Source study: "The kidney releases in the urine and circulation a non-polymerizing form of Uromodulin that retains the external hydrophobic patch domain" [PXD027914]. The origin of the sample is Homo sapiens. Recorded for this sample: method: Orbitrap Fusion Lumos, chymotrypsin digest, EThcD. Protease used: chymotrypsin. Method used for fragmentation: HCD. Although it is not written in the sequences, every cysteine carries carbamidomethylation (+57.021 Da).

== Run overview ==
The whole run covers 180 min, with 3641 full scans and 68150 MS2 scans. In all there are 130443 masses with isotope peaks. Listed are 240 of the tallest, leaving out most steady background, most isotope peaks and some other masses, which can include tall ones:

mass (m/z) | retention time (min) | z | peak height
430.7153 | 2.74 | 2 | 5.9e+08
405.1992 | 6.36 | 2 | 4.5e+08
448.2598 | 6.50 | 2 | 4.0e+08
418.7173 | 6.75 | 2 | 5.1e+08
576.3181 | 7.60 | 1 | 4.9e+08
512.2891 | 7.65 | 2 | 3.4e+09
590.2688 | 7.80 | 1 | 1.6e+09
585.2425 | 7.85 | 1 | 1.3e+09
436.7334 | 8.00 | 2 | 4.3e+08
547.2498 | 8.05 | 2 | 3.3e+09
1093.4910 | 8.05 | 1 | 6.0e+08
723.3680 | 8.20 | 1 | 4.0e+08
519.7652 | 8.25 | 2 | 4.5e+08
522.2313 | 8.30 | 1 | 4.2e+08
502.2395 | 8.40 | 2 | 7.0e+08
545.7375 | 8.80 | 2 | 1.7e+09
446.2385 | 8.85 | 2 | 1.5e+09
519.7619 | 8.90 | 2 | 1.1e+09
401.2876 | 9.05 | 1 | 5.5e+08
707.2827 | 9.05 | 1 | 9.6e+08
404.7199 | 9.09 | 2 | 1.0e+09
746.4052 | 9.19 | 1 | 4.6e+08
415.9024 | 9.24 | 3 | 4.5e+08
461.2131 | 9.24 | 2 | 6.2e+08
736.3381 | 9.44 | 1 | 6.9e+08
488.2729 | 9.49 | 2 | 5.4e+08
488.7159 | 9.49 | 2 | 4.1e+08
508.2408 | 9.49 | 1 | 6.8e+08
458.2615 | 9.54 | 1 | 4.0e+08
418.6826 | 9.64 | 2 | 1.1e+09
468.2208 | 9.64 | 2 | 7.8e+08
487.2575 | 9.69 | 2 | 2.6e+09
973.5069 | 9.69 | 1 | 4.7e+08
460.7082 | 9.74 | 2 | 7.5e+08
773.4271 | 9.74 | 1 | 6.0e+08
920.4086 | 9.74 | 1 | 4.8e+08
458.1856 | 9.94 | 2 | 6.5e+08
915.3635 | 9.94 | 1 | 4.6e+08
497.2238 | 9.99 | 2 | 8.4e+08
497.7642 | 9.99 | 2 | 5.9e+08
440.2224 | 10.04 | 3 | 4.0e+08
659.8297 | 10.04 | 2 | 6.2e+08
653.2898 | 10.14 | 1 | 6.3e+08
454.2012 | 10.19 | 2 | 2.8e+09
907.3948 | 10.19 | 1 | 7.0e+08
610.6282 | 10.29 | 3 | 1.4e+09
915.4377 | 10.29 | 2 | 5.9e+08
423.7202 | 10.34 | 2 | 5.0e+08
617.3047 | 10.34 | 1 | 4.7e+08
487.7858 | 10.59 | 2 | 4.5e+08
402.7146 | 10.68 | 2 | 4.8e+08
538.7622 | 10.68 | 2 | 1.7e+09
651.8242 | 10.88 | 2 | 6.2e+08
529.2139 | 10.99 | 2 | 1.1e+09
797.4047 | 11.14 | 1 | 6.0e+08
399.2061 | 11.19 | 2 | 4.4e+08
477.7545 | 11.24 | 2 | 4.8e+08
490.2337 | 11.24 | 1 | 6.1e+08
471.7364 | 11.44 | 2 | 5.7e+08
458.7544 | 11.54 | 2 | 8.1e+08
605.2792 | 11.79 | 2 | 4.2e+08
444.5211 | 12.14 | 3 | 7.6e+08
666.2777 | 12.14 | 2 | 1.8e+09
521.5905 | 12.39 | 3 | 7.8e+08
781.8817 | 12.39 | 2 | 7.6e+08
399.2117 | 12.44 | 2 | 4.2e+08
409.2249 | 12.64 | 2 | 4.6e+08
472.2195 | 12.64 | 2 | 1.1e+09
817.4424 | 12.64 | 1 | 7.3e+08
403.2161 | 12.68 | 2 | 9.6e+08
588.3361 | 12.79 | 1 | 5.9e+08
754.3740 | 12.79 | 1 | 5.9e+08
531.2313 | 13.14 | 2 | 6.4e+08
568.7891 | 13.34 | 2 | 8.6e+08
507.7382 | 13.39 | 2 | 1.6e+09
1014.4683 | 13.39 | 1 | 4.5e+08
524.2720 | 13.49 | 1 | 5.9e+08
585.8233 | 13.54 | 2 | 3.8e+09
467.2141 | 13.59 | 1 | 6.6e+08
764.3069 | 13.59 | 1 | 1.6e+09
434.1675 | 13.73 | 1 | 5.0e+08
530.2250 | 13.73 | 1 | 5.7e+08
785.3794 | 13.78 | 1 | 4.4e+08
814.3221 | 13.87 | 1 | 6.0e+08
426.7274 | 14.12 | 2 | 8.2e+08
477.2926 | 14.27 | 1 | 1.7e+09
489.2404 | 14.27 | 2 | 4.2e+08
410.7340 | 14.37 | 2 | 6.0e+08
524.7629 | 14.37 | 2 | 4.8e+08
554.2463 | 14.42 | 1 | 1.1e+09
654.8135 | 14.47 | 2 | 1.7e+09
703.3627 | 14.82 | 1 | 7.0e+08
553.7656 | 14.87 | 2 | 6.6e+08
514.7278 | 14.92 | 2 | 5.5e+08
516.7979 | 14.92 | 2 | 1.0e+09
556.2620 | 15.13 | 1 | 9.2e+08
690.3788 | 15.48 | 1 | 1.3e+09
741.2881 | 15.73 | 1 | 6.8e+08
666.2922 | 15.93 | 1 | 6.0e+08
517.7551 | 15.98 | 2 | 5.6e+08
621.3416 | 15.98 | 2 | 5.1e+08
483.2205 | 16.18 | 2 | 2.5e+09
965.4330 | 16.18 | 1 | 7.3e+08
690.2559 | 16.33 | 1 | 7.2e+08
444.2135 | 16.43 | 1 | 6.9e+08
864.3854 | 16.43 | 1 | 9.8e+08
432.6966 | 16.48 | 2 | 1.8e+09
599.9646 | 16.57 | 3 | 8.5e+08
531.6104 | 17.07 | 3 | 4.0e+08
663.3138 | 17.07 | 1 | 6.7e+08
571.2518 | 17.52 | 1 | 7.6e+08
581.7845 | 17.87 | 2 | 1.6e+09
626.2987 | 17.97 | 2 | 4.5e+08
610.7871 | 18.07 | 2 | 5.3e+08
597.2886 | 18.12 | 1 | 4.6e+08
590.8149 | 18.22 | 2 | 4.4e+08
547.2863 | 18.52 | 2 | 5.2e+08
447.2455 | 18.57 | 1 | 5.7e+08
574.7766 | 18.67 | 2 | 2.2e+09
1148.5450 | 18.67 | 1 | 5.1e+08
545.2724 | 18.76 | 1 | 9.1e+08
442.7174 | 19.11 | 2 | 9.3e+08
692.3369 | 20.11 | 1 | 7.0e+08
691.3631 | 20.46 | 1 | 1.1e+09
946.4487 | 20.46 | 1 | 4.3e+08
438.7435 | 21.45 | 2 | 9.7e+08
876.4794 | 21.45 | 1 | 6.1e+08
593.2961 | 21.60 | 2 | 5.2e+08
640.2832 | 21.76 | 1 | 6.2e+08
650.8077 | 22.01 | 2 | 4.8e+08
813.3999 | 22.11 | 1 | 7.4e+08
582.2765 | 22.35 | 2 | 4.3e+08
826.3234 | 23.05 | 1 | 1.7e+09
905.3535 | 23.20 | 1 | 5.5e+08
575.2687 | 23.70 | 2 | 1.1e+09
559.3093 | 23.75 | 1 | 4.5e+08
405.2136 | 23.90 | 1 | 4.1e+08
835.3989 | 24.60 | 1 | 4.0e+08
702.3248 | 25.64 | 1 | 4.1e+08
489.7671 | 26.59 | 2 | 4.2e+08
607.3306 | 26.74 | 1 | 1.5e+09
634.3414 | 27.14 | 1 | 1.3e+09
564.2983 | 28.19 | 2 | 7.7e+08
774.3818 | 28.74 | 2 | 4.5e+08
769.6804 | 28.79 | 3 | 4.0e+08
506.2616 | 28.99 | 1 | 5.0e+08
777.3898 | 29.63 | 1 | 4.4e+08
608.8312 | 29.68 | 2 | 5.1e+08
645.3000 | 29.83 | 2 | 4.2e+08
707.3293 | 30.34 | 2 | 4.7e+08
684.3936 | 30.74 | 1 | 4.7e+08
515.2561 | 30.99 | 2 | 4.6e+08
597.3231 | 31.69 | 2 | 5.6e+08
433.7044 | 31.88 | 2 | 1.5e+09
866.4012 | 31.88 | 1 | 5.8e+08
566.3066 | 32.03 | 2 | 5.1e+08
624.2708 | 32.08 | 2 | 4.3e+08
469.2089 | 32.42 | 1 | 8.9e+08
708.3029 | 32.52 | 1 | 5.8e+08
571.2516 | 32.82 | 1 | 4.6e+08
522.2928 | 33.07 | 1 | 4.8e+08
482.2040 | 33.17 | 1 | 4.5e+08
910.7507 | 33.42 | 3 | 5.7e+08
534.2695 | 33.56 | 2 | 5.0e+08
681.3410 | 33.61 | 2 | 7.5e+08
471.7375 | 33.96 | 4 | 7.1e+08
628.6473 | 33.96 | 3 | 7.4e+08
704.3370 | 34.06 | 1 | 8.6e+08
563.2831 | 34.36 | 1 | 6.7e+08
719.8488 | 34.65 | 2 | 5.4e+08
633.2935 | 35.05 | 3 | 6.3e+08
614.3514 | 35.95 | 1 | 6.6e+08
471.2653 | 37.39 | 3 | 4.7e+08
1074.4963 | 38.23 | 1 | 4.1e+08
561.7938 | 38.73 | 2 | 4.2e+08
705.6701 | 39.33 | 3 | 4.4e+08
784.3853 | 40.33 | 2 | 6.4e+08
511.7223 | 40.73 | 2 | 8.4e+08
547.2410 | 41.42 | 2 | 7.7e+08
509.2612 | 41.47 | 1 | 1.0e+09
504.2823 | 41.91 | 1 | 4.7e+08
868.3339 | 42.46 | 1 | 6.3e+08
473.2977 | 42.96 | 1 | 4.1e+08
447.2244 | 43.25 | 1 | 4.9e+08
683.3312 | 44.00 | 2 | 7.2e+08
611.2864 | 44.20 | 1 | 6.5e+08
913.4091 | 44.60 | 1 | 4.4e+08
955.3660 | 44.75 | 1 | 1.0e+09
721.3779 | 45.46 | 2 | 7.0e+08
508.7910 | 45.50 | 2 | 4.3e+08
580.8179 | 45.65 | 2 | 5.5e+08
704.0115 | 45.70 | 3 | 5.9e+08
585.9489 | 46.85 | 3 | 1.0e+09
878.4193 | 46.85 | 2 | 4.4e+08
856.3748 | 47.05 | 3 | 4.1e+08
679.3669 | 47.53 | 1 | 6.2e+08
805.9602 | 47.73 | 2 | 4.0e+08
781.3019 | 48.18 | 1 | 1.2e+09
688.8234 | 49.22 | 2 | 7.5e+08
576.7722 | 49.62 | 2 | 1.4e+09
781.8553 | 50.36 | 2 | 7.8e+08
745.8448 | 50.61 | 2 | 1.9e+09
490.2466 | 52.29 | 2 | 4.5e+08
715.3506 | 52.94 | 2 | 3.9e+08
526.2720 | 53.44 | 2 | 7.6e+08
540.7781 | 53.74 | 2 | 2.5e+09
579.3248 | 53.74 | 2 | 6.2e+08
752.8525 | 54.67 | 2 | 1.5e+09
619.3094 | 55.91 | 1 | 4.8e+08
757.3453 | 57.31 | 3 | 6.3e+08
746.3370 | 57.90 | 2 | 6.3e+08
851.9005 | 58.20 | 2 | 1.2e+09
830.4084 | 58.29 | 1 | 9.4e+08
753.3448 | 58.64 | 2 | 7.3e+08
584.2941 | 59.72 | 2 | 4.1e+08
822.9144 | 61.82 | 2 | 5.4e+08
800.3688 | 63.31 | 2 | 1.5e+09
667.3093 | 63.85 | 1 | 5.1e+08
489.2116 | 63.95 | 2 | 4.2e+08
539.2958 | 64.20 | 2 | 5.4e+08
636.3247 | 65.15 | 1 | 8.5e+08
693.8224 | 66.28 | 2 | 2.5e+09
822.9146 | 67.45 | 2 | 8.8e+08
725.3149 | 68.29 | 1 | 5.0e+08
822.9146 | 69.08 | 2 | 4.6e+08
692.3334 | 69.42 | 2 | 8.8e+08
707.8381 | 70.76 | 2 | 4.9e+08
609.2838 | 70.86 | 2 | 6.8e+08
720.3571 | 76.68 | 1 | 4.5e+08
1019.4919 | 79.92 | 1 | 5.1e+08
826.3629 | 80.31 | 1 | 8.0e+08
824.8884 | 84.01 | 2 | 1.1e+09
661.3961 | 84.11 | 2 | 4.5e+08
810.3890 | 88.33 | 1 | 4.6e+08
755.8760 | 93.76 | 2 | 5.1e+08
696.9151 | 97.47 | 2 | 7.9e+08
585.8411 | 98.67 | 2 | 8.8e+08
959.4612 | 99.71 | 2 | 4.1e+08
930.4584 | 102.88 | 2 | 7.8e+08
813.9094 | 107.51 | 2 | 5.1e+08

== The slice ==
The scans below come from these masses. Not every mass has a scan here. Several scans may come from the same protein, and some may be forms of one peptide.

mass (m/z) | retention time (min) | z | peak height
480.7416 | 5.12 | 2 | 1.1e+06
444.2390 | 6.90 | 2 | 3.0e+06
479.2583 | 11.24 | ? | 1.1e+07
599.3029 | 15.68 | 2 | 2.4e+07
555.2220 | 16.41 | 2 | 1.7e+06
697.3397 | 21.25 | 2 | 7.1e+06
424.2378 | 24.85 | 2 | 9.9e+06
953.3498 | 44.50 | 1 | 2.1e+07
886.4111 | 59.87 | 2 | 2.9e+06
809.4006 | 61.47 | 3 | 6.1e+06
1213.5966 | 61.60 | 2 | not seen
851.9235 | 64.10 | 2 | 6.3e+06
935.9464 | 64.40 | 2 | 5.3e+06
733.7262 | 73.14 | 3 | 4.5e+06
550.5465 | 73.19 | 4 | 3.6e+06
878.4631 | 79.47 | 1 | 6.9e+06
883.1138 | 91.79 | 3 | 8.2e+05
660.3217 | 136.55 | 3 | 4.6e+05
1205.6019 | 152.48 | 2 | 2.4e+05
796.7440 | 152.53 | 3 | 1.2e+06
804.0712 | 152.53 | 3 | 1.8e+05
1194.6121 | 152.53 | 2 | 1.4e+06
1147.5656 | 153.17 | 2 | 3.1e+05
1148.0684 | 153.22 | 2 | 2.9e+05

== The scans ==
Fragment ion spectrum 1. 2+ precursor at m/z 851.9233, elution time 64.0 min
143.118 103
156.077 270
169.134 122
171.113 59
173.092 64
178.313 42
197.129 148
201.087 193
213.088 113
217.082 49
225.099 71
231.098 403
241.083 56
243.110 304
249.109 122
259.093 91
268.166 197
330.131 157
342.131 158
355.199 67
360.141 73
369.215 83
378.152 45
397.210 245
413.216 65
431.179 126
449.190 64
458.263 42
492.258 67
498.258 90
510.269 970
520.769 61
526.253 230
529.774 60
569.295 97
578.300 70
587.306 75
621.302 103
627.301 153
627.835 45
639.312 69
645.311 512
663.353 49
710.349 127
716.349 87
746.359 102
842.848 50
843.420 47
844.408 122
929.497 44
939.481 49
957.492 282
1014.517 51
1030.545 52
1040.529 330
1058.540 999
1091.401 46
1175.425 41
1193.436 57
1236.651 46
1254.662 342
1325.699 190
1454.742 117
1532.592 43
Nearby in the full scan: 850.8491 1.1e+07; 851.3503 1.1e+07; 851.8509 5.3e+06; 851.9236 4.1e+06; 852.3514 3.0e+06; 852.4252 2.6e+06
Matched peaks: 249.109 -> y(2); 378.152 -> y(3); 449.190 -> y(4); 645.311 -> y(6); 746.359 -> y(7); 458.263 -> b(4); 587.306 -> b(5); 716.349 -> b(6); 844.408 -> b(7); 957.492 -> b(8); 1058.540 -> b(9); 529.774 -> b(9)(2+); 578.300 -> b(10)(2+); 1254.662 -> b(11); 627.835 -> b(11)(2+); 1325.699 -> b(12); 663.353 -> b(12)(2+); 1454.742 -> b(13); 231.098 -> y(2)-H2O; 360.141 -> y(3)-H2O; 431.179 -> y(4)-H2O; 627.301 -> y(6)-H2O; 569.295 -> b(5)-H2O; 939.481 -> b(8)-H2O; 1040.529 -> b(9)-H2O; 520.769 -> b(9)-H2O(2+); 1236.651 -> b(11)-H2O; 929.497 -> a(8); 1030.545 -> a(9); 843.420 -> precursor-NH3(2+); 143.118 -> internal VA-CO; 169.134 -> internal PV-CO; 171.113 -> internal VA; 173.092 -> internal AE-CO; 197.129 -> internal PV; 201.087 -> internal AE; 217.082 -> internal SE; 241.083 -> internal EE-H2O; 259.093 -> internal EE; 268.166 -> internal PVA; 330.131 -> internal AEE; 369.215 -> internal TPVA; 397.210 -> internal PVAE; 526.253 -> internal PVAEE
Candidate: KSELEEQLTPVAEET
Reliability: near certain
From: Apolipoprotein E (APOE, P02649)

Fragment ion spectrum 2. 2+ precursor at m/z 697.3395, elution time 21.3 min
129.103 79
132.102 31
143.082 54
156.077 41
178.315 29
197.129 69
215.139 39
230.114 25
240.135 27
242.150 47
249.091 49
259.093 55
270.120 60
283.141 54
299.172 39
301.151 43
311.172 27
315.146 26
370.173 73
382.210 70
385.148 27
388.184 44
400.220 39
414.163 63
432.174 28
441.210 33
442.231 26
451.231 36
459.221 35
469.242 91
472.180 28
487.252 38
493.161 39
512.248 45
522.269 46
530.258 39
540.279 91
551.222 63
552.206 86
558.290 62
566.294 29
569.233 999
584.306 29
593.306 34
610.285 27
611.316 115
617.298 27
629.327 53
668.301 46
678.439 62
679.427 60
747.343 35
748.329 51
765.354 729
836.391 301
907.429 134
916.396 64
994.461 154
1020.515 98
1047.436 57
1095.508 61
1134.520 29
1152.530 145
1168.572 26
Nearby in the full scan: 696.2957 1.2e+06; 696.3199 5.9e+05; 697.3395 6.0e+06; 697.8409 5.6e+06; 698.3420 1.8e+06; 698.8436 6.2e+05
Matched peaks: 156.077 -> y(1); 270.120 -> y(2); 385.148 -> y(3); 472.180 -> y(4); 569.233 -> y(5); 668.301 -> y(6); 765.354 -> y(7); 836.391 -> y(8); 907.429 -> y(9); 994.461 -> y(10); 1095.508 -> y(11); 1152.530 -> y(12); 143.082 -> b(2); 242.150 -> b(3); 299.172 -> b(4); 400.220 -> b(5); 487.252 -> b(6); 558.290 -> b(7); 629.327 -> b(8); 551.222 -> y(5)-H2O; 552.206 -> y(5)-NH3; 747.343 -> y(7)-H2O; 748.329 -> y(7)-NH3; 1134.520 -> y(12)-H2O; 617.298 -> y(13)-H2O(2+); 382.210 -> b(5)-H2O; 469.242 -> b(6)-H2O; 540.279 -> b(7)-H2O; 611.316 -> b(8)-H2O; 197.129 -> internal PV; 230.114 -> internal SAA; 240.135 -> internal AAP; 414.163 -> internal PSDN; 610.285 -> internal PVPSDN
Candidate: AAVGTSAAPVPSDNH
Reliability: near certain
From: Apolipoprotein E (APOE, P02649)

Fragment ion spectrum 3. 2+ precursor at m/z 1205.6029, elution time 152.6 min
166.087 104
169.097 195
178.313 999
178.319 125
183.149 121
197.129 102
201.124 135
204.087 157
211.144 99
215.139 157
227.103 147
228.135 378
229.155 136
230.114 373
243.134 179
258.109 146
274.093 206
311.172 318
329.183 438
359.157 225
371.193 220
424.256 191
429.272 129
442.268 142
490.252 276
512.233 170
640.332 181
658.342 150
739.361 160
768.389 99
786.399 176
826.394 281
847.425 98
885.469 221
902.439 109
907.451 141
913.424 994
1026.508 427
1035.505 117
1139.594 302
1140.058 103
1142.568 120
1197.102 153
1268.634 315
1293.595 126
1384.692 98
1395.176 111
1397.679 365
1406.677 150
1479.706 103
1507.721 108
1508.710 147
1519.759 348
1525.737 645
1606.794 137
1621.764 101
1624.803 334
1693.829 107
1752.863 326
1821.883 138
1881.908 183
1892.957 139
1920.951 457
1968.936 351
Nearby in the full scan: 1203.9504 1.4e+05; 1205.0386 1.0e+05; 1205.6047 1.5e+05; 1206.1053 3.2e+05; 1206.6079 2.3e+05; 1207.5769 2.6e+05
Matched peaks: none
Candidate: no confident match

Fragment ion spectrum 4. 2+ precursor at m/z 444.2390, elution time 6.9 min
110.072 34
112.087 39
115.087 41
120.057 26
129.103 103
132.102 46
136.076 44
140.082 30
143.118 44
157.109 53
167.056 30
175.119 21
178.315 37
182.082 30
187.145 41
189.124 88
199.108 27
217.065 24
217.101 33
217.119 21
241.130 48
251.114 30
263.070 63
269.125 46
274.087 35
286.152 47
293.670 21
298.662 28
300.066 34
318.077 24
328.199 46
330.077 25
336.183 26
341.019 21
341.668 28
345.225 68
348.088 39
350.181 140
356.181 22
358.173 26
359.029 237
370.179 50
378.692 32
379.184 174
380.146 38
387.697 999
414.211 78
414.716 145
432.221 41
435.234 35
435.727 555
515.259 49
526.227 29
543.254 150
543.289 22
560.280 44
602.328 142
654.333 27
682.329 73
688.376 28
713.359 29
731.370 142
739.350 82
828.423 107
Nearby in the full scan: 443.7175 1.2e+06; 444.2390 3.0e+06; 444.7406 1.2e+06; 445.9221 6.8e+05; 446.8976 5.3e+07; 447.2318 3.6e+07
Matched peaks: 132.102 -> y(1); 189.124 -> y(2); 345.225 -> y(3); 602.328 -> y(6); 731.370 -> y(7); 286.152 -> b(2); 414.211 -> b(4); 543.254 -> b(5); 350.181 -> b(6)(2+); 378.692 -> b(7)(2+); 328.199 -> y(3)-NH3; 713.359 -> y(7)-H2O; 269.125 -> b(2)-NH3; 526.227 -> b(5)-NH3; 682.329 -> b(6)-NH3; 341.668 -> b(6)-NH3(2+); 739.350 -> b(7)-NH3; 370.179 -> b(7)-NH3(2+); 515.259 -> a(5); 435.234 -> precursor-H2O(2+); 435.727 -> precursor-NH3(2+); 112.087 -> imm R-NH3
Candidate: REGAERGL
Reliability: near certain
From: Apolipoprotein E (APOE, P02649)

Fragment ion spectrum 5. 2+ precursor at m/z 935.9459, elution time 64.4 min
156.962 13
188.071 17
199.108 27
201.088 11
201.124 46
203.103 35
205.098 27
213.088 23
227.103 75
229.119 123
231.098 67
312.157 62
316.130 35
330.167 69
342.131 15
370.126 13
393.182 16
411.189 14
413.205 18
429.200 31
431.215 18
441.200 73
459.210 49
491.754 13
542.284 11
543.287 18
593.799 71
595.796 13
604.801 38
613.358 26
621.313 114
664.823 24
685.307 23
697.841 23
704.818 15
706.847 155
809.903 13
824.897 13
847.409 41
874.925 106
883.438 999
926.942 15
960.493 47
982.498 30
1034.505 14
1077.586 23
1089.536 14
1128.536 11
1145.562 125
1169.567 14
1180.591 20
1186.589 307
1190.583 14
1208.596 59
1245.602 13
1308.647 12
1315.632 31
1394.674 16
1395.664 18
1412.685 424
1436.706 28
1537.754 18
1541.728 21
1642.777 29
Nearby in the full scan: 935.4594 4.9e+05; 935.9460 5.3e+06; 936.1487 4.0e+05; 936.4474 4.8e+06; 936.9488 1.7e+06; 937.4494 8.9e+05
Matched peaks: 205.098 -> y(1); 847.409 -> y(6); 960.493 -> y(7); 1089.536 -> y(8); 1186.589 -> y(9); 593.799 -> y(9)(2+); 1315.632 -> y(10); 1412.685 -> y(11); 706.847 -> y(11)(2+); 1541.728 -> y(12); 1642.777 -> y(13); 229.119 -> b(2); 330.167 -> b(3); 459.210 -> b(4); 685.307 -> b(6); 1180.591 -> b(10); 1308.647 -> b(11); 1436.706 -> b(12); 1537.754 -> b(13); 316.130 -> y(2)-H2O; 1169.567 -> y(9)-NH3; 1394.674 -> y(11)-H2O; 1395.664 -> y(11)-NH3; 697.841 -> y(11)-H2O(2+); 312.157 -> b(3)-H2O; 441.200 -> b(4)-H2O; 824.897 -> b(14)-H2O(2+); 201.124 -> a(2); 431.215 -> a(4); 926.942 -> precursor-H2O(2+); 199.108 -> internal EP-CO; 203.103 -> internal ET-CO; 213.088 -> internal ET-H2O; 227.103 -> internal EP; 231.098 -> internal ET
Candidate: VETEPEPELRQQTEW
Reliability: near certain
From: Apolipoprotein E (APOE, P02649)

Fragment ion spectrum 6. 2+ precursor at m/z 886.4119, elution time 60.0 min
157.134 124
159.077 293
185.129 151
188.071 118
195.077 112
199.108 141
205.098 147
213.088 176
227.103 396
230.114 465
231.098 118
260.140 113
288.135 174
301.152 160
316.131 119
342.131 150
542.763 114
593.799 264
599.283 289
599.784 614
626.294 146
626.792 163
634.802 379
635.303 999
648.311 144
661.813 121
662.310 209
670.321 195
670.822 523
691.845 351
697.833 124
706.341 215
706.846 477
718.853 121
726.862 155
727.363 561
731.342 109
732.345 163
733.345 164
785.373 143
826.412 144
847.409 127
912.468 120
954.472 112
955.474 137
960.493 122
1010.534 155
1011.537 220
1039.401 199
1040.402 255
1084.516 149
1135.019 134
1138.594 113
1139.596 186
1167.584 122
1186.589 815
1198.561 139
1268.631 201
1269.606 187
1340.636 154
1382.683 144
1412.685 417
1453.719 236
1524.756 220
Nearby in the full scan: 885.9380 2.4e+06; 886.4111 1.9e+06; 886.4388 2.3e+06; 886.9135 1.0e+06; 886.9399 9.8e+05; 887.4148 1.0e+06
Against scan 5, the neutral mass is about 99.07 Da lighter. Recurring here: that scan's y(1), y(6), y(7), y(9), y(9)(2+), y(11) and y(11)(2+). Shifted by that mass: scan 5's b(3) to 231.098 (b(2) here).
Matched peaks: 205.098 -> y(1); 847.409 -> y(6); 960.493 -> y(7); 1186.589 -> y(9); 593.799 -> y(9)(2+); 1412.685 -> y(11); 706.846 -> y(11)(2+); 231.098 -> b(2); 316.131 -> y(2)-H2O; 213.088 -> b(2)-H2O; 342.131 -> b(3)-H2O
Candidate: ETEPEPELRQQTEW
Reliability: very likely
From: Apolipoprotein E (APOE, P02649)

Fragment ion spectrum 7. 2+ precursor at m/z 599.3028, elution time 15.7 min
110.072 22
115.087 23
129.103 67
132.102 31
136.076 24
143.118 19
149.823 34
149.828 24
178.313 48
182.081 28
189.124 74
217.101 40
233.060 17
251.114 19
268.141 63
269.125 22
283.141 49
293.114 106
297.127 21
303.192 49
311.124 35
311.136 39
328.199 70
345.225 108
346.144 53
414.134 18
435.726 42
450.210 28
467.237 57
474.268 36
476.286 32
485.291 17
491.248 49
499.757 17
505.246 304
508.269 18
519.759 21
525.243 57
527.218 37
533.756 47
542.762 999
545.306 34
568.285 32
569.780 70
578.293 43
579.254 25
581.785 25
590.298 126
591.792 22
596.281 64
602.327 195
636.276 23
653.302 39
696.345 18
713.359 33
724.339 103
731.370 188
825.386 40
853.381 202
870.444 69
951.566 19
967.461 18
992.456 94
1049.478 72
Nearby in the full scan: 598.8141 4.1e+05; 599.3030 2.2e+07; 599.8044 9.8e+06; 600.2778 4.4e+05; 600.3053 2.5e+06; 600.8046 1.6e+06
Relative to scan 4, this peptide measures about 310.13 Da heavier. Recurring here: that scan's y(1), y(2), y(3), y(6) and y(7). Moved by the same mass, divided by the ion's charge: scan 4's b(2) to 596.281 (b(6) here), b(4) to 724.339 (b(8) here), b(5) to 853.381 (b(9) here), b(6)(2+) to 505.246 (b(10)(2+) here), b(7)(2+) to 533.756 (b(11)(2+) here).
Matched peaks: 132.102 -> y(1); 189.124 -> y(2); 345.225 -> y(3); 474.268 -> y(4); 545.306 -> y(5); 602.327 -> y(6); 731.370 -> y(7); 508.269 -> y(10)(2+); 311.136 -> b(4); 467.237 -> b(5); 596.281 -> b(6); 653.302 -> b(7); 724.339 -> b(8); 853.381 -> b(9); 505.246 -> b(10)(2+); 533.756 -> b(11)(2+); 328.199 -> y(3)-NH3; 713.359 -> y(7)-H2O; 870.444 -> y(8)-NH3; 435.726 -> y(8)-NH3(2+); 499.757 -> y(10)-NH3(2+); 450.210 -> b(5)-NH3; 579.254 -> b(6)-NH3; 636.276 -> b(7)-NH3; 992.456 -> b(10)-NH3; 1049.478 -> b(11)-NH3; 525.243 -> b(11)-NH3(2+); 283.141 -> a(4); 568.285 -> a(6); 696.345 -> a(8); 825.386 -> a(9); 590.298 -> precursor-H2O(2+)
Candidate: (pyro)-QAGAREGAERGL
Reliability: near certain
From: Apolipoprotein E (APOE, P02649)

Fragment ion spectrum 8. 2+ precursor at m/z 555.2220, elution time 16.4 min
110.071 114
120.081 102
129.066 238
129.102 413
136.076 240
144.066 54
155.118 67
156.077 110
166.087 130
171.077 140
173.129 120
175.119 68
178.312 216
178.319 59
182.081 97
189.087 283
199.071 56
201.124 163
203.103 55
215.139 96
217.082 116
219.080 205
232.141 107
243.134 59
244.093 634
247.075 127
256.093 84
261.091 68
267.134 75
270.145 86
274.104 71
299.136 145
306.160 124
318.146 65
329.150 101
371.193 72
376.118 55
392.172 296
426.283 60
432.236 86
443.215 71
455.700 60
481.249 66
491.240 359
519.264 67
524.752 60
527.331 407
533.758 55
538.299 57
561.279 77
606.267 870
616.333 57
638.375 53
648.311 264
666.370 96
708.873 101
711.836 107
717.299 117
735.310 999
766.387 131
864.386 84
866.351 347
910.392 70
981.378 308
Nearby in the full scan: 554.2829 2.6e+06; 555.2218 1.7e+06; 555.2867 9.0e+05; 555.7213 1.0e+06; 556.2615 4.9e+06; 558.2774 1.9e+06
Matched peaks: 175.119 -> y(1); 232.141 -> y(2); 392.172 -> y(3); 491.240 -> y(4); 606.267 -> y(5); 735.310 -> y(6); 866.351 -> y(7); 981.378 -> y(8); 129.066 -> b(2); 244.093 -> b(3); 717.299 -> y(6)-H2O; 219.080 -> internal DM-CO; 247.075 -> internal DM; 261.091 -> internal ME; 376.118 -> internal DME
Candidate: GADMEDVCGR
Reliability: near certain
From: Apolipoprotein E (APOE, P02649)

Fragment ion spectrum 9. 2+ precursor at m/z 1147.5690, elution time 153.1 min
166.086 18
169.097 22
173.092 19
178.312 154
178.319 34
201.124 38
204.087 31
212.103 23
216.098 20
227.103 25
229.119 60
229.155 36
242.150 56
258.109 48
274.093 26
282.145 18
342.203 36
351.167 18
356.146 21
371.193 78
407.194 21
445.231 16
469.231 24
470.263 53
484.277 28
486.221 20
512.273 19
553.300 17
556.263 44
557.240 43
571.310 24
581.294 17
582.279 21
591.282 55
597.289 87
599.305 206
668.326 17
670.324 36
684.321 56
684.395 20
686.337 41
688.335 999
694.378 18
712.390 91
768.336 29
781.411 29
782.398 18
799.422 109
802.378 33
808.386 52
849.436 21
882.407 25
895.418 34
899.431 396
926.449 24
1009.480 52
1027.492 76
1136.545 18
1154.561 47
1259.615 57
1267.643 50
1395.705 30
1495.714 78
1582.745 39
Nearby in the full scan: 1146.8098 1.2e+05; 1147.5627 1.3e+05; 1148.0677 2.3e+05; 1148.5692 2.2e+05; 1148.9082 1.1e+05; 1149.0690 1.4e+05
Matched peaks: 407.194 -> y(4); 591.282 -> y(6); 688.335 -> y(7); 802.378 -> y(8); 899.431 -> y(9); 1027.492 -> y(10); 1495.714 -> y(14); 1582.745 -> y(15); 229.119 -> b(2); 342.203 -> b(3); 470.263 -> b(4); 599.305 -> b(5); 712.390 -> b(6); 799.422 -> b(7); 1154.561 -> b(10); 1267.643 -> b(11); 1395.705 -> b(12); 670.324 -> y(7)-H2O; 882.407 -> y(9)-NH3; 1009.480 -> y(10)-H2O; 581.294 -> b(5)-H2O; 582.279 -> b(5)-NH3; 694.378 -> b(6)-H2O; 781.411 -> b(7)-H2O; 782.398 -> b(7)-NH3; 1136.545 -> b(10)-H2O; 201.124 -> a(2); 571.310 -> a(5); 684.395 -> a(6); 212.103 -> internal PN; 227.103 -> internal PE; 242.150 -> internal LQ; 258.109 -> internal QE; 282.145 -> internal PPS; 356.146 -> internal PEE; 371.193 -> internal LQE; 469.231 -> internal PEEI; 484.277 -> internal ILQE; 557.240 -> internal PPSSGM; 597.289 -> internal PEEIQ
Candidate: DILQEISPEEIQPNPPSSGML
Reliability: near certain
From: Beta-galactoside alpha-2,6-sialyltransferase 1 (ST6GAL1, P15907)

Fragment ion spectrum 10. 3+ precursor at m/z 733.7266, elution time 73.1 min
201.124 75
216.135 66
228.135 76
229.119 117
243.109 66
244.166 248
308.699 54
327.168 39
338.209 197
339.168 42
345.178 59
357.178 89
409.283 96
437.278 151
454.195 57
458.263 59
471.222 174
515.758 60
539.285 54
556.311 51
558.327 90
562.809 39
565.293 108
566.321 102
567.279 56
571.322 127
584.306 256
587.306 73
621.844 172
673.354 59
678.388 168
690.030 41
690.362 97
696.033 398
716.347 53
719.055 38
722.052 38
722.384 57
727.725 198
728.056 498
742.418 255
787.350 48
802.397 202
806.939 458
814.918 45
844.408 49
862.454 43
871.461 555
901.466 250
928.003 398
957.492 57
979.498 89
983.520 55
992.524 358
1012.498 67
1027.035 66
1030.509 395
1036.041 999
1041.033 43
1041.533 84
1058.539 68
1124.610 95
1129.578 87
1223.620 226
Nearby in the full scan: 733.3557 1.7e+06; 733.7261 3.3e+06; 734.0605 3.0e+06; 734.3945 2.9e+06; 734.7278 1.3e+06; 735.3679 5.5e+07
Against scan 1, the neutral mass is about 496.33 Da heavier. Shared peaks include scan 1's b(4), b(5), b(6), b(7), b(8) and b(9).
Matched peaks: 308.699 -> y(5)(2+); 571.322 -> y(10)(2+); 621.844 -> y(11)(2+); 678.388 -> y(12)(2+); 742.418 -> y(13)(2+); 806.939 -> y(14)(2+); 871.461 -> y(15)(2+); 928.003 -> y(16)(2+); 992.524 -> y(17)(2+); 1036.041 -> y(18)(2+); 216.135 -> b(2); 345.178 -> b(3); 458.263 -> b(4); 587.306 -> b(5); 716.347 -> b(6); 844.408 -> b(7); 957.492 -> b(8); 1058.539 -> b(9); 1124.610 -> y(10)-NH3; 562.809 -> y(10)-NH3(2+); 862.454 -> y(15)-H2O(2+); 983.520 -> y(17)-H2O(2+); 1027.035 -> y(18)-H2O(2+); 327.168 -> b(3)-H2O; 727.725 -> precursor-H2O(3+); 728.056 -> precursor-NH3(3+)
Candidate: KSELEEQLTPVAEETRARL
Reliability: near certain
From: Apolipoprotein E (APOE, P02649)

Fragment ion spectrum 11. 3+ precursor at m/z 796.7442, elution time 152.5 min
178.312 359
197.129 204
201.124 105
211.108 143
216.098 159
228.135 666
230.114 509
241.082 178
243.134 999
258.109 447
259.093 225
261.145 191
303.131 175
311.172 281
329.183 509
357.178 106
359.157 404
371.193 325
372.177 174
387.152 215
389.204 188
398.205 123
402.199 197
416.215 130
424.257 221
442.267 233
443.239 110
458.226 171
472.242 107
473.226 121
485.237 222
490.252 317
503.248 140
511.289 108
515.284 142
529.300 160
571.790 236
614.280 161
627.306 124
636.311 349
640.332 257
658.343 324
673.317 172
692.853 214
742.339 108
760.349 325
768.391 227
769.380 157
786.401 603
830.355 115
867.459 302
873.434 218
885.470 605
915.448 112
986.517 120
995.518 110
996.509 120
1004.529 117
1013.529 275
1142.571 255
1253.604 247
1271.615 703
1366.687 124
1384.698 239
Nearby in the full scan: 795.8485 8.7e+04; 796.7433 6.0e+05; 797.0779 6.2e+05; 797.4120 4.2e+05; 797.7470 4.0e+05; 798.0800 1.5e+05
Matched peaks: 261.145 -> y(2); 389.204 -> y(3); 490.252 -> y(4); 1004.529 -> y(9); 228.135 -> b(2); 329.183 -> b(3); 442.267 -> b(4); 529.300 -> b(5); 658.343 -> b(6); 786.401 -> b(7); 885.470 -> b(8); 1013.529 -> b(9); 1142.571 -> b(10); 1271.615 -> b(11); 1384.698 -> b(12); 243.134 -> y(2)-H2O; 371.193 -> y(3)-H2O; 372.177 -> y(3)-NH3; 472.242 -> y(4)-H2O; 473.226 -> y(4)-NH3; 873.434 -> y(8)-H2O; 986.517 -> y(9)-H2O; 211.108 -> b(2)-NH3; 311.172 -> b(3)-H2O; 424.257 -> b(4)-H2O; 511.289 -> b(5)-H2O; 640.332 -> b(6)-H2O; 768.391 -> b(7)-H2O; 769.380 -> b(7)-NH3; 867.459 -> b(8)-H2O; 995.518 -> b(9)-H2O; 996.509 -> b(9)-NH3; 1253.604 -> b(11)-H2O; 1366.687 -> b(12)-H2O; 201.124 -> internal LS; 216.098 -> internal SQ; 230.114 -> internal QT; 241.082 -> internal EE-H2O; 258.109 -> internal EQ; 259.093 -> internal EE; 303.131 -> internal SSQ; 357.178 -> internal EQV; 359.157 -> internal TQE; 387.152 -> internal QEE; 402.199 -> internal SSQV; 416.215 -> internal LSSQ; 458.226 -> internal LSEQ; 485.237 -> internal EQVQ
Candidate: VQTLSEQVQEELLSSQVTQEL
Reliability: near certain
From: Apolipoprotein E (APOE, P02649)

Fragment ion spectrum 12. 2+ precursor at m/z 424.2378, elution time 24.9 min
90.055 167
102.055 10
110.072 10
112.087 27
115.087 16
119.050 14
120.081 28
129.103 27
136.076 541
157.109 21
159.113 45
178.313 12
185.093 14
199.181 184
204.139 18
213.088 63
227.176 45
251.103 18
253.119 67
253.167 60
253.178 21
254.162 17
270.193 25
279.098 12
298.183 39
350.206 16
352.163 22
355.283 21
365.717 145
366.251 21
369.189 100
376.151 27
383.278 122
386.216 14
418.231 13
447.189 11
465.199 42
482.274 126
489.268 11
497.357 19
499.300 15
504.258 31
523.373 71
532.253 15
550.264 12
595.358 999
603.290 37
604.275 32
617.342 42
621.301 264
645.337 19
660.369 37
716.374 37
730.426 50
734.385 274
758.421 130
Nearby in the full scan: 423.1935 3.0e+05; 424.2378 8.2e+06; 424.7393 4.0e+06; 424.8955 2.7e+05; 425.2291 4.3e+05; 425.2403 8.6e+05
Matched peaks: 90.055 -> y(1); 253.119 -> y(2); 465.199 -> y(4); 621.301 -> y(5); 734.385 -> y(6); 227.176 -> b(2); 383.278 -> b(3); 595.358 -> b(5); 298.183 -> b(5)(2+); 758.421 -> b(6); 447.189 -> y(4)-H2O; 603.290 -> y(5)-H2O; 604.275 -> y(5)-NH3; 716.374 -> y(6)-H2O; 366.251 -> b(3)-NH3; 199.181 -> a(2); 355.283 -> a(3); 730.426 -> a(6); 185.093 -> internal PD-CO; 213.088 -> internal PD; 251.103 -> internal DY-CO; 254.162 -> internal RP; 270.193 -> internal LR; 279.098 -> internal DY; 369.189 -> internal RPD; 376.151 -> internal PDY; 482.274 -> internal LRPD; 532.253 -> internal RPDY; 112.087 -> imm R-NH3; 136.076 -> imm Y
Candidate: LLRPDYA
Reliability: likely

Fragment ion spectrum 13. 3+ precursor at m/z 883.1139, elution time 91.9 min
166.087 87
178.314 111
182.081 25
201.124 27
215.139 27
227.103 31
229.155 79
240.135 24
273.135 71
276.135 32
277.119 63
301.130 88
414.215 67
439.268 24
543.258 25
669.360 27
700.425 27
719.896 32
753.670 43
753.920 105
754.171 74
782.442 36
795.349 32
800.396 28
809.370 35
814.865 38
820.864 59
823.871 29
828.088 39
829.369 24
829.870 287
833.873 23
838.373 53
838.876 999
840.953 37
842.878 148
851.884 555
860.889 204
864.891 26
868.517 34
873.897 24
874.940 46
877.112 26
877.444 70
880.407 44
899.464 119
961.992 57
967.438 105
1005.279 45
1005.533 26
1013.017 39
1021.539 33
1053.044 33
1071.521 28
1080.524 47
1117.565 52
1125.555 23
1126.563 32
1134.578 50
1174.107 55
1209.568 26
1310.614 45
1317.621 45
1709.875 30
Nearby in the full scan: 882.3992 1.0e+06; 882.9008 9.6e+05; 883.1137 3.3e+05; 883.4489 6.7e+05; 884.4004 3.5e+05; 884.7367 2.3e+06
Matched peaks: 166.087 -> y(1); 809.370 -> y(7); 880.407 -> y(8); 967.438 -> y(9); 1080.524 -> y(10); 1209.568 -> y(11); 1310.614 -> y(12); 874.940 -> y(17)(2+); 1053.044 -> y(20)(2+); 1117.565 -> y(21)(2+); 1174.107 -> y(22)(2+); 301.130 -> b(2); 414.215 -> b(3); 543.258 -> b(4); 800.396 -> b(6); 899.464 -> b(7); 669.360 -> b(12)(2+); 719.896 -> b(13)(2+); 840.953 -> b(15)(2+); 1013.017 -> b(19)(2+); 277.119 -> y(2)-H2O; 273.135 -> a(2); 877.112 -> precursor-H2O(3+); 877.444 -> precursor-NH3(3+); 439.268 -> internal PKGGV
Candidate: NWLEKEVPKGGVTEISAADKAEEF
Reliability: near certain
From: Xaa-Pro aminopeptidase 1 (XPNPEP1, Q9NQW7)

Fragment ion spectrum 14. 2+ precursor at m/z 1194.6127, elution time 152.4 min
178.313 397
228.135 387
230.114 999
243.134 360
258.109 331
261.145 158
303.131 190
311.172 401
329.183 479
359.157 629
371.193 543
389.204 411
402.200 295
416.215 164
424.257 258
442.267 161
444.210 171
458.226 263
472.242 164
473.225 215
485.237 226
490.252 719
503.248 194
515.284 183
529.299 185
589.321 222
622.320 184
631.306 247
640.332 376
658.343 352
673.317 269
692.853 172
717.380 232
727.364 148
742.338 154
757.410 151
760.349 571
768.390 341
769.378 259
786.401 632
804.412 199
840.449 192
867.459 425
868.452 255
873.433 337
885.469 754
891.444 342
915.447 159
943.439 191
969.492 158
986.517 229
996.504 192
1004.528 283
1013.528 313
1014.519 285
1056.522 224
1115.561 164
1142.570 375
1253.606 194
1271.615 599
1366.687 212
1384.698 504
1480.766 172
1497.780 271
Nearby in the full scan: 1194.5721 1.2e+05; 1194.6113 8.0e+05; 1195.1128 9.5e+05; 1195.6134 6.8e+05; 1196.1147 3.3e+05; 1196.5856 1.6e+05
The same neutral mass as scan 11, in a different charge state and at about the same time. Shared peaks include scan 11's b(9), b(10), b(11), b(12), y(2), y(3), y(4) and y(9).
Matched peaks: 261.145 -> y(2); 389.204 -> y(3); 490.252 -> y(4); 589.321 -> y(5); 717.380 -> y(6); 804.412 -> y(7); 891.444 -> y(8); 1004.528 -> y(9); 228.135 -> b(2); 329.183 -> b(3); 442.267 -> b(4); 529.299 -> b(5); 658.343 -> b(6); 786.401 -> b(7); 885.469 -> b(8); 1013.528 -> b(9); 1142.570 -> b(10); 1271.615 -> b(11); 1384.698 -> b(12); 1497.780 -> b(13); 243.134 -> y(2)-H2O; 371.193 -> y(3)-H2O; 472.242 -> y(4)-H2O; 473.225 -> y(4)-NH3; 873.433 -> y(8)-H2O; 986.517 -> y(9)-H2O; 311.172 -> b(3)-H2O; 424.257 -> b(4)-H2O; 640.332 -> b(6)-H2O; 768.390 -> b(7)-H2O; 769.378 -> b(7)-NH3; 867.459 -> b(8)-H2O; 996.504 -> b(9)-NH3; 1253.606 -> b(11)-H2O; 1366.687 -> b(12)-H2O; 1480.766 -> b(13)-NH3; 230.114 -> internal QT; 258.109 -> internal EQ; 303.131 -> internal SSQ; 359.157 -> internal TQE; 402.200 -> internal SSQV; 416.215 -> internal LSSQ; 444.210 -> internal SEQV; 458.226 -> internal LSEQ; 485.237 -> internal EQVQ
Candidate: VQTLSEQVQEELLSSQVTQEL
Reliability: near certain
From: Apolipoprotein E (APOE, P02649)

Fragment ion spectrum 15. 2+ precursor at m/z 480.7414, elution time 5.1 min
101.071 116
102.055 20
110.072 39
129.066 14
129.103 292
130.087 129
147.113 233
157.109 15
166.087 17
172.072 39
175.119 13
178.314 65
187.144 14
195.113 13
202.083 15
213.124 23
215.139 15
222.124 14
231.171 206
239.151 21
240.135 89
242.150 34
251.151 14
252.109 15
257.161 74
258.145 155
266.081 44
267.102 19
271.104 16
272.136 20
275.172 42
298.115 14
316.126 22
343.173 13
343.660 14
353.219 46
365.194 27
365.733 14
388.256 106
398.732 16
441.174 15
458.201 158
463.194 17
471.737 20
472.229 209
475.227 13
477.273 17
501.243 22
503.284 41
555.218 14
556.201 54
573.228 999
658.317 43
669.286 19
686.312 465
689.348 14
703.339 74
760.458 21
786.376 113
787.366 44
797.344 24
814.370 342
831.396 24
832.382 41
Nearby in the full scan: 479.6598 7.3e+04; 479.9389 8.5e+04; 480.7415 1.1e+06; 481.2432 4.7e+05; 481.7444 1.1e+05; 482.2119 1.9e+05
Matched peaks: 147.113 -> y(1); 275.172 -> y(2); 388.256 -> y(3); 503.284 -> y(4); 689.348 -> y(6); 272.136 -> b(2); 343.173 -> b(3); 458.201 -> b(4); 573.228 -> b(5); 686.312 -> b(6); 343.660 -> b(6)(2+); 814.370 -> b(7); 129.103 -> y(1)-H2O; 130.087 -> y(1)-NH3; 257.161 -> y(2)-H2O; 258.145 -> y(2)-NH3; 441.174 -> b(4)-NH3; 555.218 -> b(5)-H2O; 556.201 -> b(5)-NH3; 669.286 -> b(6)-NH3; 797.344 -> b(7)-NH3; 658.317 -> a(6); 786.376 -> a(7); 471.737 -> precursor-H2O(2+); 472.229 -> precursor-NH3(2+); 242.150 -> internal LQ; 101.071 -> imm Q
Candidate: RDADDLQK
Reliability: near certain
From: Apolipoprotein E (APOE, P02649)

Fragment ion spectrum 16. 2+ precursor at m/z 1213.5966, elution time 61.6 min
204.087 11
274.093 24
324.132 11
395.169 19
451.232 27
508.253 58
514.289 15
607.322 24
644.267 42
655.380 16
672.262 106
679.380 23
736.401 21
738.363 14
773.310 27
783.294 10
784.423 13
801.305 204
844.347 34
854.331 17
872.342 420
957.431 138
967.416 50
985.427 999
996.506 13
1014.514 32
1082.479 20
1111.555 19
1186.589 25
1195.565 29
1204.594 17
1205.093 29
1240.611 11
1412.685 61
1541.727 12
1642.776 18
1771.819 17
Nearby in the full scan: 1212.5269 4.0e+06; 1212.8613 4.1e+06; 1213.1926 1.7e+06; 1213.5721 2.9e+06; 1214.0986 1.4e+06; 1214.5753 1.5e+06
Compared with scan 5, this peptide measures about 555.30 Da heavier. Shared peaks include that scan's y(9), y(11), y(12) and y(13). Moved by the same mass: scan 5's b(2) to 784.423 (b(7) here), b(4) to 1014.514 (b(9) here), b(6) to 1240.611 (b(11) here).
Matched peaks: 1186.589 -> y(9); 1412.685 -> y(11); 1541.727 -> y(12); 1642.776 -> y(13); 1771.819 -> y(14); 655.380 -> b(6); 784.423 -> b(7); 1014.514 -> b(9); 1240.611 -> b(11); 996.506 -> b(17)(2+); 1204.594 -> precursor-H2O(2+); 1205.093 -> precursor-NH3(2+)
Candidate: KVEQAVETEPEPELRQQTEW
Reliability: very likely
From: Apolipoprotein E (APOE, P02649)

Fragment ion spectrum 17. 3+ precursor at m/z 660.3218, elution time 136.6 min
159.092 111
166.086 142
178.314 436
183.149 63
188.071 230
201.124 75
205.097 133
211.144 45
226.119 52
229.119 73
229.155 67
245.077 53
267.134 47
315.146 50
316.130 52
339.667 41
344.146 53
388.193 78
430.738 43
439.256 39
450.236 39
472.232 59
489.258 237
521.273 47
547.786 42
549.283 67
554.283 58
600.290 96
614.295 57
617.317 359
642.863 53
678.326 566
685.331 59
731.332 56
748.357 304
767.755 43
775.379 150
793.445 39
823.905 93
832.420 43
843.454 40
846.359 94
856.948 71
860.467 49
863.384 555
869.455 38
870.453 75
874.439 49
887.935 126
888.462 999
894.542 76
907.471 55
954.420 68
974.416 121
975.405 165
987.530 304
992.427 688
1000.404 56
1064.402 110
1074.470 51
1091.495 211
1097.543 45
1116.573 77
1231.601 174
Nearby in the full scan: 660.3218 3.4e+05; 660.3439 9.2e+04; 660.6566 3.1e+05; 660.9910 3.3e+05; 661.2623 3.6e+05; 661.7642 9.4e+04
Matched peaks: 205.097 -> y(1); 489.258 -> y(3); 617.317 -> y(4); 748.357 -> y(5); 863.384 -> y(6); 992.427 -> y(7); 1091.495 -> y(8); 549.283 -> b(4); 678.326 -> b(5); 339.667 -> b(5)(2+); 775.379 -> b(6); 388.193 -> b(6)(2+); 888.462 -> b(7); 987.530 -> b(8); 1116.573 -> b(9); 1231.601 -> b(10); 823.905 -> b(13)(2+); 887.935 -> b(14)(2+); 315.146 -> y(2)-H2O; 316.130 -> y(2)-NH3; 472.232 -> y(3)-NH3; 600.290 -> y(4)-NH3; 731.332 -> y(5)-NH3; 846.359 -> y(6)-NH3; 974.416 -> y(7)-H2O; 975.405 -> y(7)-NH3; 1074.470 -> y(8)-NH3; 870.453 -> b(7)-H2O; 860.467 -> a(7); 183.149 -> internal PL-CO; 201.124 -> internal VE-CO; 211.144 -> internal PL; 229.119 -> internal VE; 245.077 -> internal ED; 344.146 -> internal VED; 439.256 -> internal EPLV; 554.283 -> internal PLVED; 159.092 -> imm W
Candidate: KSWFEPLVEDMQRQW
Reliability: near certain
From: Apolipoprotein E (APOE, P02649)

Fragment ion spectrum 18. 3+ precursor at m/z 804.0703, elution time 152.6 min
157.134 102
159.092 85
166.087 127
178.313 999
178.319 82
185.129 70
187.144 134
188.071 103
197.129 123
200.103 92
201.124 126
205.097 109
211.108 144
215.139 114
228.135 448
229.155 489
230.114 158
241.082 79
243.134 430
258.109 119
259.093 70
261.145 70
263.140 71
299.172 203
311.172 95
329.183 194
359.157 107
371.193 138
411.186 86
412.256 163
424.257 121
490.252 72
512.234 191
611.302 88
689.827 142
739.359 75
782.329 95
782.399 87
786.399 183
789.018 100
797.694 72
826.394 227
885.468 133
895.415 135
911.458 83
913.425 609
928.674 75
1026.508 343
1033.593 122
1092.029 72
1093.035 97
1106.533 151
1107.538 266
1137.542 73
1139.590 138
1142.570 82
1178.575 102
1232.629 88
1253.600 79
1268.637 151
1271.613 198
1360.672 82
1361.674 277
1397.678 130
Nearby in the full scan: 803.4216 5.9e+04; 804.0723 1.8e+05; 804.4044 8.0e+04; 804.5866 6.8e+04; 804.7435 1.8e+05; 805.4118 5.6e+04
Relative to scan 14, this peptide measures about 21.98 Da heavier. Recurring here: scan 14's b(2), b(3), b(7), b(8), b(10) and b(11). Shifted by that mass: that scan's y(3) to 411.186, y(4) to 512.234, y(5) to 611.302, y(6) to 739.359, y(7) to 826.394.
Matched peaks: 411.186 -> y(3); 512.234 -> y(4); 611.302 -> y(5); 739.359 -> y(6); 826.394 -> y(7); 913.425 -> y(8); 1026.508 -> y(9); 1139.590 -> y(10); 1268.637 -> y(11); 1397.678 -> y(12); 228.135 -> b(2); 329.183 -> b(3); 786.399 -> b(7); 885.468 -> b(8); 1142.570 -> b(10); 1271.613 -> b(11); 895.415 -> y(8)-H2O; 211.108 -> b(2)-NH3; 311.172 -> b(3)-H2O; 424.257 -> b(4)-H2O; 1253.600 -> b(11)-H2O
Candidate: VQTLSEQVQEELLSSQVTQEL with a sodium ion in place of a proton (+21.982 Da) (unlocalised)
Reliability: very likely
From: Apolipoprotein E (APOE, P02649)

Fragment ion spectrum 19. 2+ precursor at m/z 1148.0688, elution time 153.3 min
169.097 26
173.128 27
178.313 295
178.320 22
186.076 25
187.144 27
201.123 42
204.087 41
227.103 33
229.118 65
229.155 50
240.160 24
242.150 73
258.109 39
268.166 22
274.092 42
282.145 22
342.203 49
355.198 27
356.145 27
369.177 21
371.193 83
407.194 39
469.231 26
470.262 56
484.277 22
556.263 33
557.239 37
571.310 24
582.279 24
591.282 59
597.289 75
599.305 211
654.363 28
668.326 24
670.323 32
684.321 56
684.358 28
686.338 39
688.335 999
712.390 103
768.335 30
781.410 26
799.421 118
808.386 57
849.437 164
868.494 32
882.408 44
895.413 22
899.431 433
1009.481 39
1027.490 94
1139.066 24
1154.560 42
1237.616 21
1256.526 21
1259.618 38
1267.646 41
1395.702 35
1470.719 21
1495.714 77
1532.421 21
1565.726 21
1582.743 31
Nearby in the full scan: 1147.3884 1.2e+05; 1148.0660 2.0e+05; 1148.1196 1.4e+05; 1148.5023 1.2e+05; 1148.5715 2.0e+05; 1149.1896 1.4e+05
Matched peaks: 407.194 -> y(4); 591.282 -> y(6); 688.335 -> y(7); 899.431 -> y(9); 1027.490 -> y(10); 1495.714 -> y(14); 1582.743 -> y(15); 229.118 -> b(2); 342.203 -> b(3); 470.262 -> b(4); 599.305 -> b(5); 712.390 -> b(6); 799.421 -> b(7); 1154.560 -> b(10); 1267.646 -> b(11); 1395.702 -> b(12); 670.323 -> y(7)-H2O; 882.408 -> y(9)-NH3; 1009.481 -> y(10)-H2O; 1565.726 -> y(15)-NH3; 582.279 -> b(5)-NH3; 781.410 -> b(7)-H2O; 201.123 -> a(2); 571.310 -> a(5); 227.103 -> internal PE; 242.150 -> internal LQ; 258.109 -> internal QE; 282.145 -> internal PPS; 356.145 -> internal PEE; 369.177 -> internal PPSS; 371.193 -> internal LQE; 469.231 -> internal PEEI; 484.277 -> internal ILQE; 557.239 -> internal PPSSGM; 597.289 -> internal PEEIQ
Candidate: DILQEISPEEIQPNPPSSGML selected as M+1
Reliability: near certain
From: Beta-galactoside alpha-2,6-sialyltransferase 1 (ST6GAL1, P15907)

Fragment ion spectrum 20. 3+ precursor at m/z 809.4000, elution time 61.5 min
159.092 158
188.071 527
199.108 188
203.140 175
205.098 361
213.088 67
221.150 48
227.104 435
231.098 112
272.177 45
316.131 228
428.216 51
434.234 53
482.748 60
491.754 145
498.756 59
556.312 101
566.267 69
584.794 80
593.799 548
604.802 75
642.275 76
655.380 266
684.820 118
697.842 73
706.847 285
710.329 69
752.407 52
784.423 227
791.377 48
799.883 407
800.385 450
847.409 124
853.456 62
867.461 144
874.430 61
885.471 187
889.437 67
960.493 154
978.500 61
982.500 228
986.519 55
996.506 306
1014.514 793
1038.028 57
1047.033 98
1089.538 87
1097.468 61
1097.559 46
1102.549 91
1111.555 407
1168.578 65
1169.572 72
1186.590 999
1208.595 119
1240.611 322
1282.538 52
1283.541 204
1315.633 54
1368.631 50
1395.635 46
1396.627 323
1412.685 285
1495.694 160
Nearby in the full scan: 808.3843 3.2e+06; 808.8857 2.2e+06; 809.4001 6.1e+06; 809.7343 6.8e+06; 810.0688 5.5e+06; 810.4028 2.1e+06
Same neutral mass as scan 16, at another charge and at about the same time. The peaks in common include scan 16's b(6), b(7), b(9), b(11), b(17)(2+), y(9) and y(11).
Matched peaks: 205.098 -> y(1); 847.409 -> y(6); 960.493 -> y(7); 1089.538 -> y(8); 1186.590 -> y(9); 593.799 -> y(9)(2+); 1315.633 -> y(10); 1412.685 -> y(11); 706.847 -> y(11)(2+); 556.312 -> b(5); 655.380 -> b(6); 784.423 -> b(7); 885.471 -> b(8); 1014.514 -> b(9); 1240.611 -> b(11); 996.506 -> b(17)(2+); 1047.033 -> b(18)(2+); 316.131 -> y(2)-H2O; 1168.578 -> y(9)-H2O; 1169.572 -> y(9)-NH3; 584.794 -> y(9)-H2O(2+); 697.842 -> y(11)-H2O(2+); 867.461 -> b(8)-H2O; 434.234 -> b(8)-H2O(2+); 498.756 -> b(9)-H2O(2+); 1038.028 -> b(18)-H2O(2+); 1102.549 -> b(19)-H2O(2+); 986.519 -> a(9); 199.108 -> internal EP-CO; 213.088 -> internal ET-H2O; 227.104 -> internal EP; 231.098 -> internal ET; 428.216 -> internal VEQA; 752.407 -> internal PELRQQ; 159.092 -> imm W
Candidate: KVEQAVETEPEPELRQQTEW
Reliability: near certain
From: Apolipoprotein E (APOE, P02649)

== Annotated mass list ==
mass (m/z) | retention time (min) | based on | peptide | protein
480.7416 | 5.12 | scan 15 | RDADDLQK | APOE
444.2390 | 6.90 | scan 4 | REGAERGL | APOE
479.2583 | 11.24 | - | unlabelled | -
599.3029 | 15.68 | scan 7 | (pyro)-QAGAREGAERGL | APOE
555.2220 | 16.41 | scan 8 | GADMEDVCGR | APOE
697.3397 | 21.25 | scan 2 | AAVGTSAAPVPSDNH | APOE
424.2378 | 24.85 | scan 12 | LLRPDYA (uncertain) | -
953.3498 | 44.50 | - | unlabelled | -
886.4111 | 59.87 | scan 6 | ETEPEPELRQQTEW | APOE
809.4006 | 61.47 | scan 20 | KVEQAVETEPEPELRQQTEW | APOE
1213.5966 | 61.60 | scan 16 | KVEQAVETEPEPELRQQTEW | APOE
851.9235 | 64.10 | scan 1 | KSELEEQLTPVAEET | APOE
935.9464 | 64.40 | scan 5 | VETEPEPELRQQTEW | APOE
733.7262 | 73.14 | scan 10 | KSELEEQLTPVAEETRARL | APOE
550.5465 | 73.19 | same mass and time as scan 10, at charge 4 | KSELEEQLTPVAEETRARL | APOE
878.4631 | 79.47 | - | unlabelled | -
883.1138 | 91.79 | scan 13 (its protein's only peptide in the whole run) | NWLEKEVPKGGVTEISAADKAEEF | XPNPEP1 (rests on one peptide)
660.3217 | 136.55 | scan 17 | KSWFEPLVEDMQRQW | APOE
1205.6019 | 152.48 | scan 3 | unlabelled | -
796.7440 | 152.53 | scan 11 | VQTLSEQVQEELLSSQVTQEL | APOE
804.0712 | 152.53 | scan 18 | VQTLSEQVQEELLSSQVTQEL plus a sodium ion in place of a proton (+21.982 Da), site not determined | APOE
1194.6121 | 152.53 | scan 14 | VQTLSEQVQEELLSSQVTQEL | APOE
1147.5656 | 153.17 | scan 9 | DILQEISPEEIQPNPPSSGML | ST6GAL1
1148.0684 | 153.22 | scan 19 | DILQEISPEEIQPNPPSSGML selected as M+1 | ST6GAL1

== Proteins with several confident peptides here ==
- Scans 1, 2, 4, 5, 6, 7, 8, 10, 11, 14, 15, 16, 17, 18 and 20: 12 peptides of Apolipoprotein E (APOE, P02649). These scans cover residues 19-38, 58-78, 93-111, 123-132, 168-175, 181-192, 280-294 and 303-317 of its 317 residues.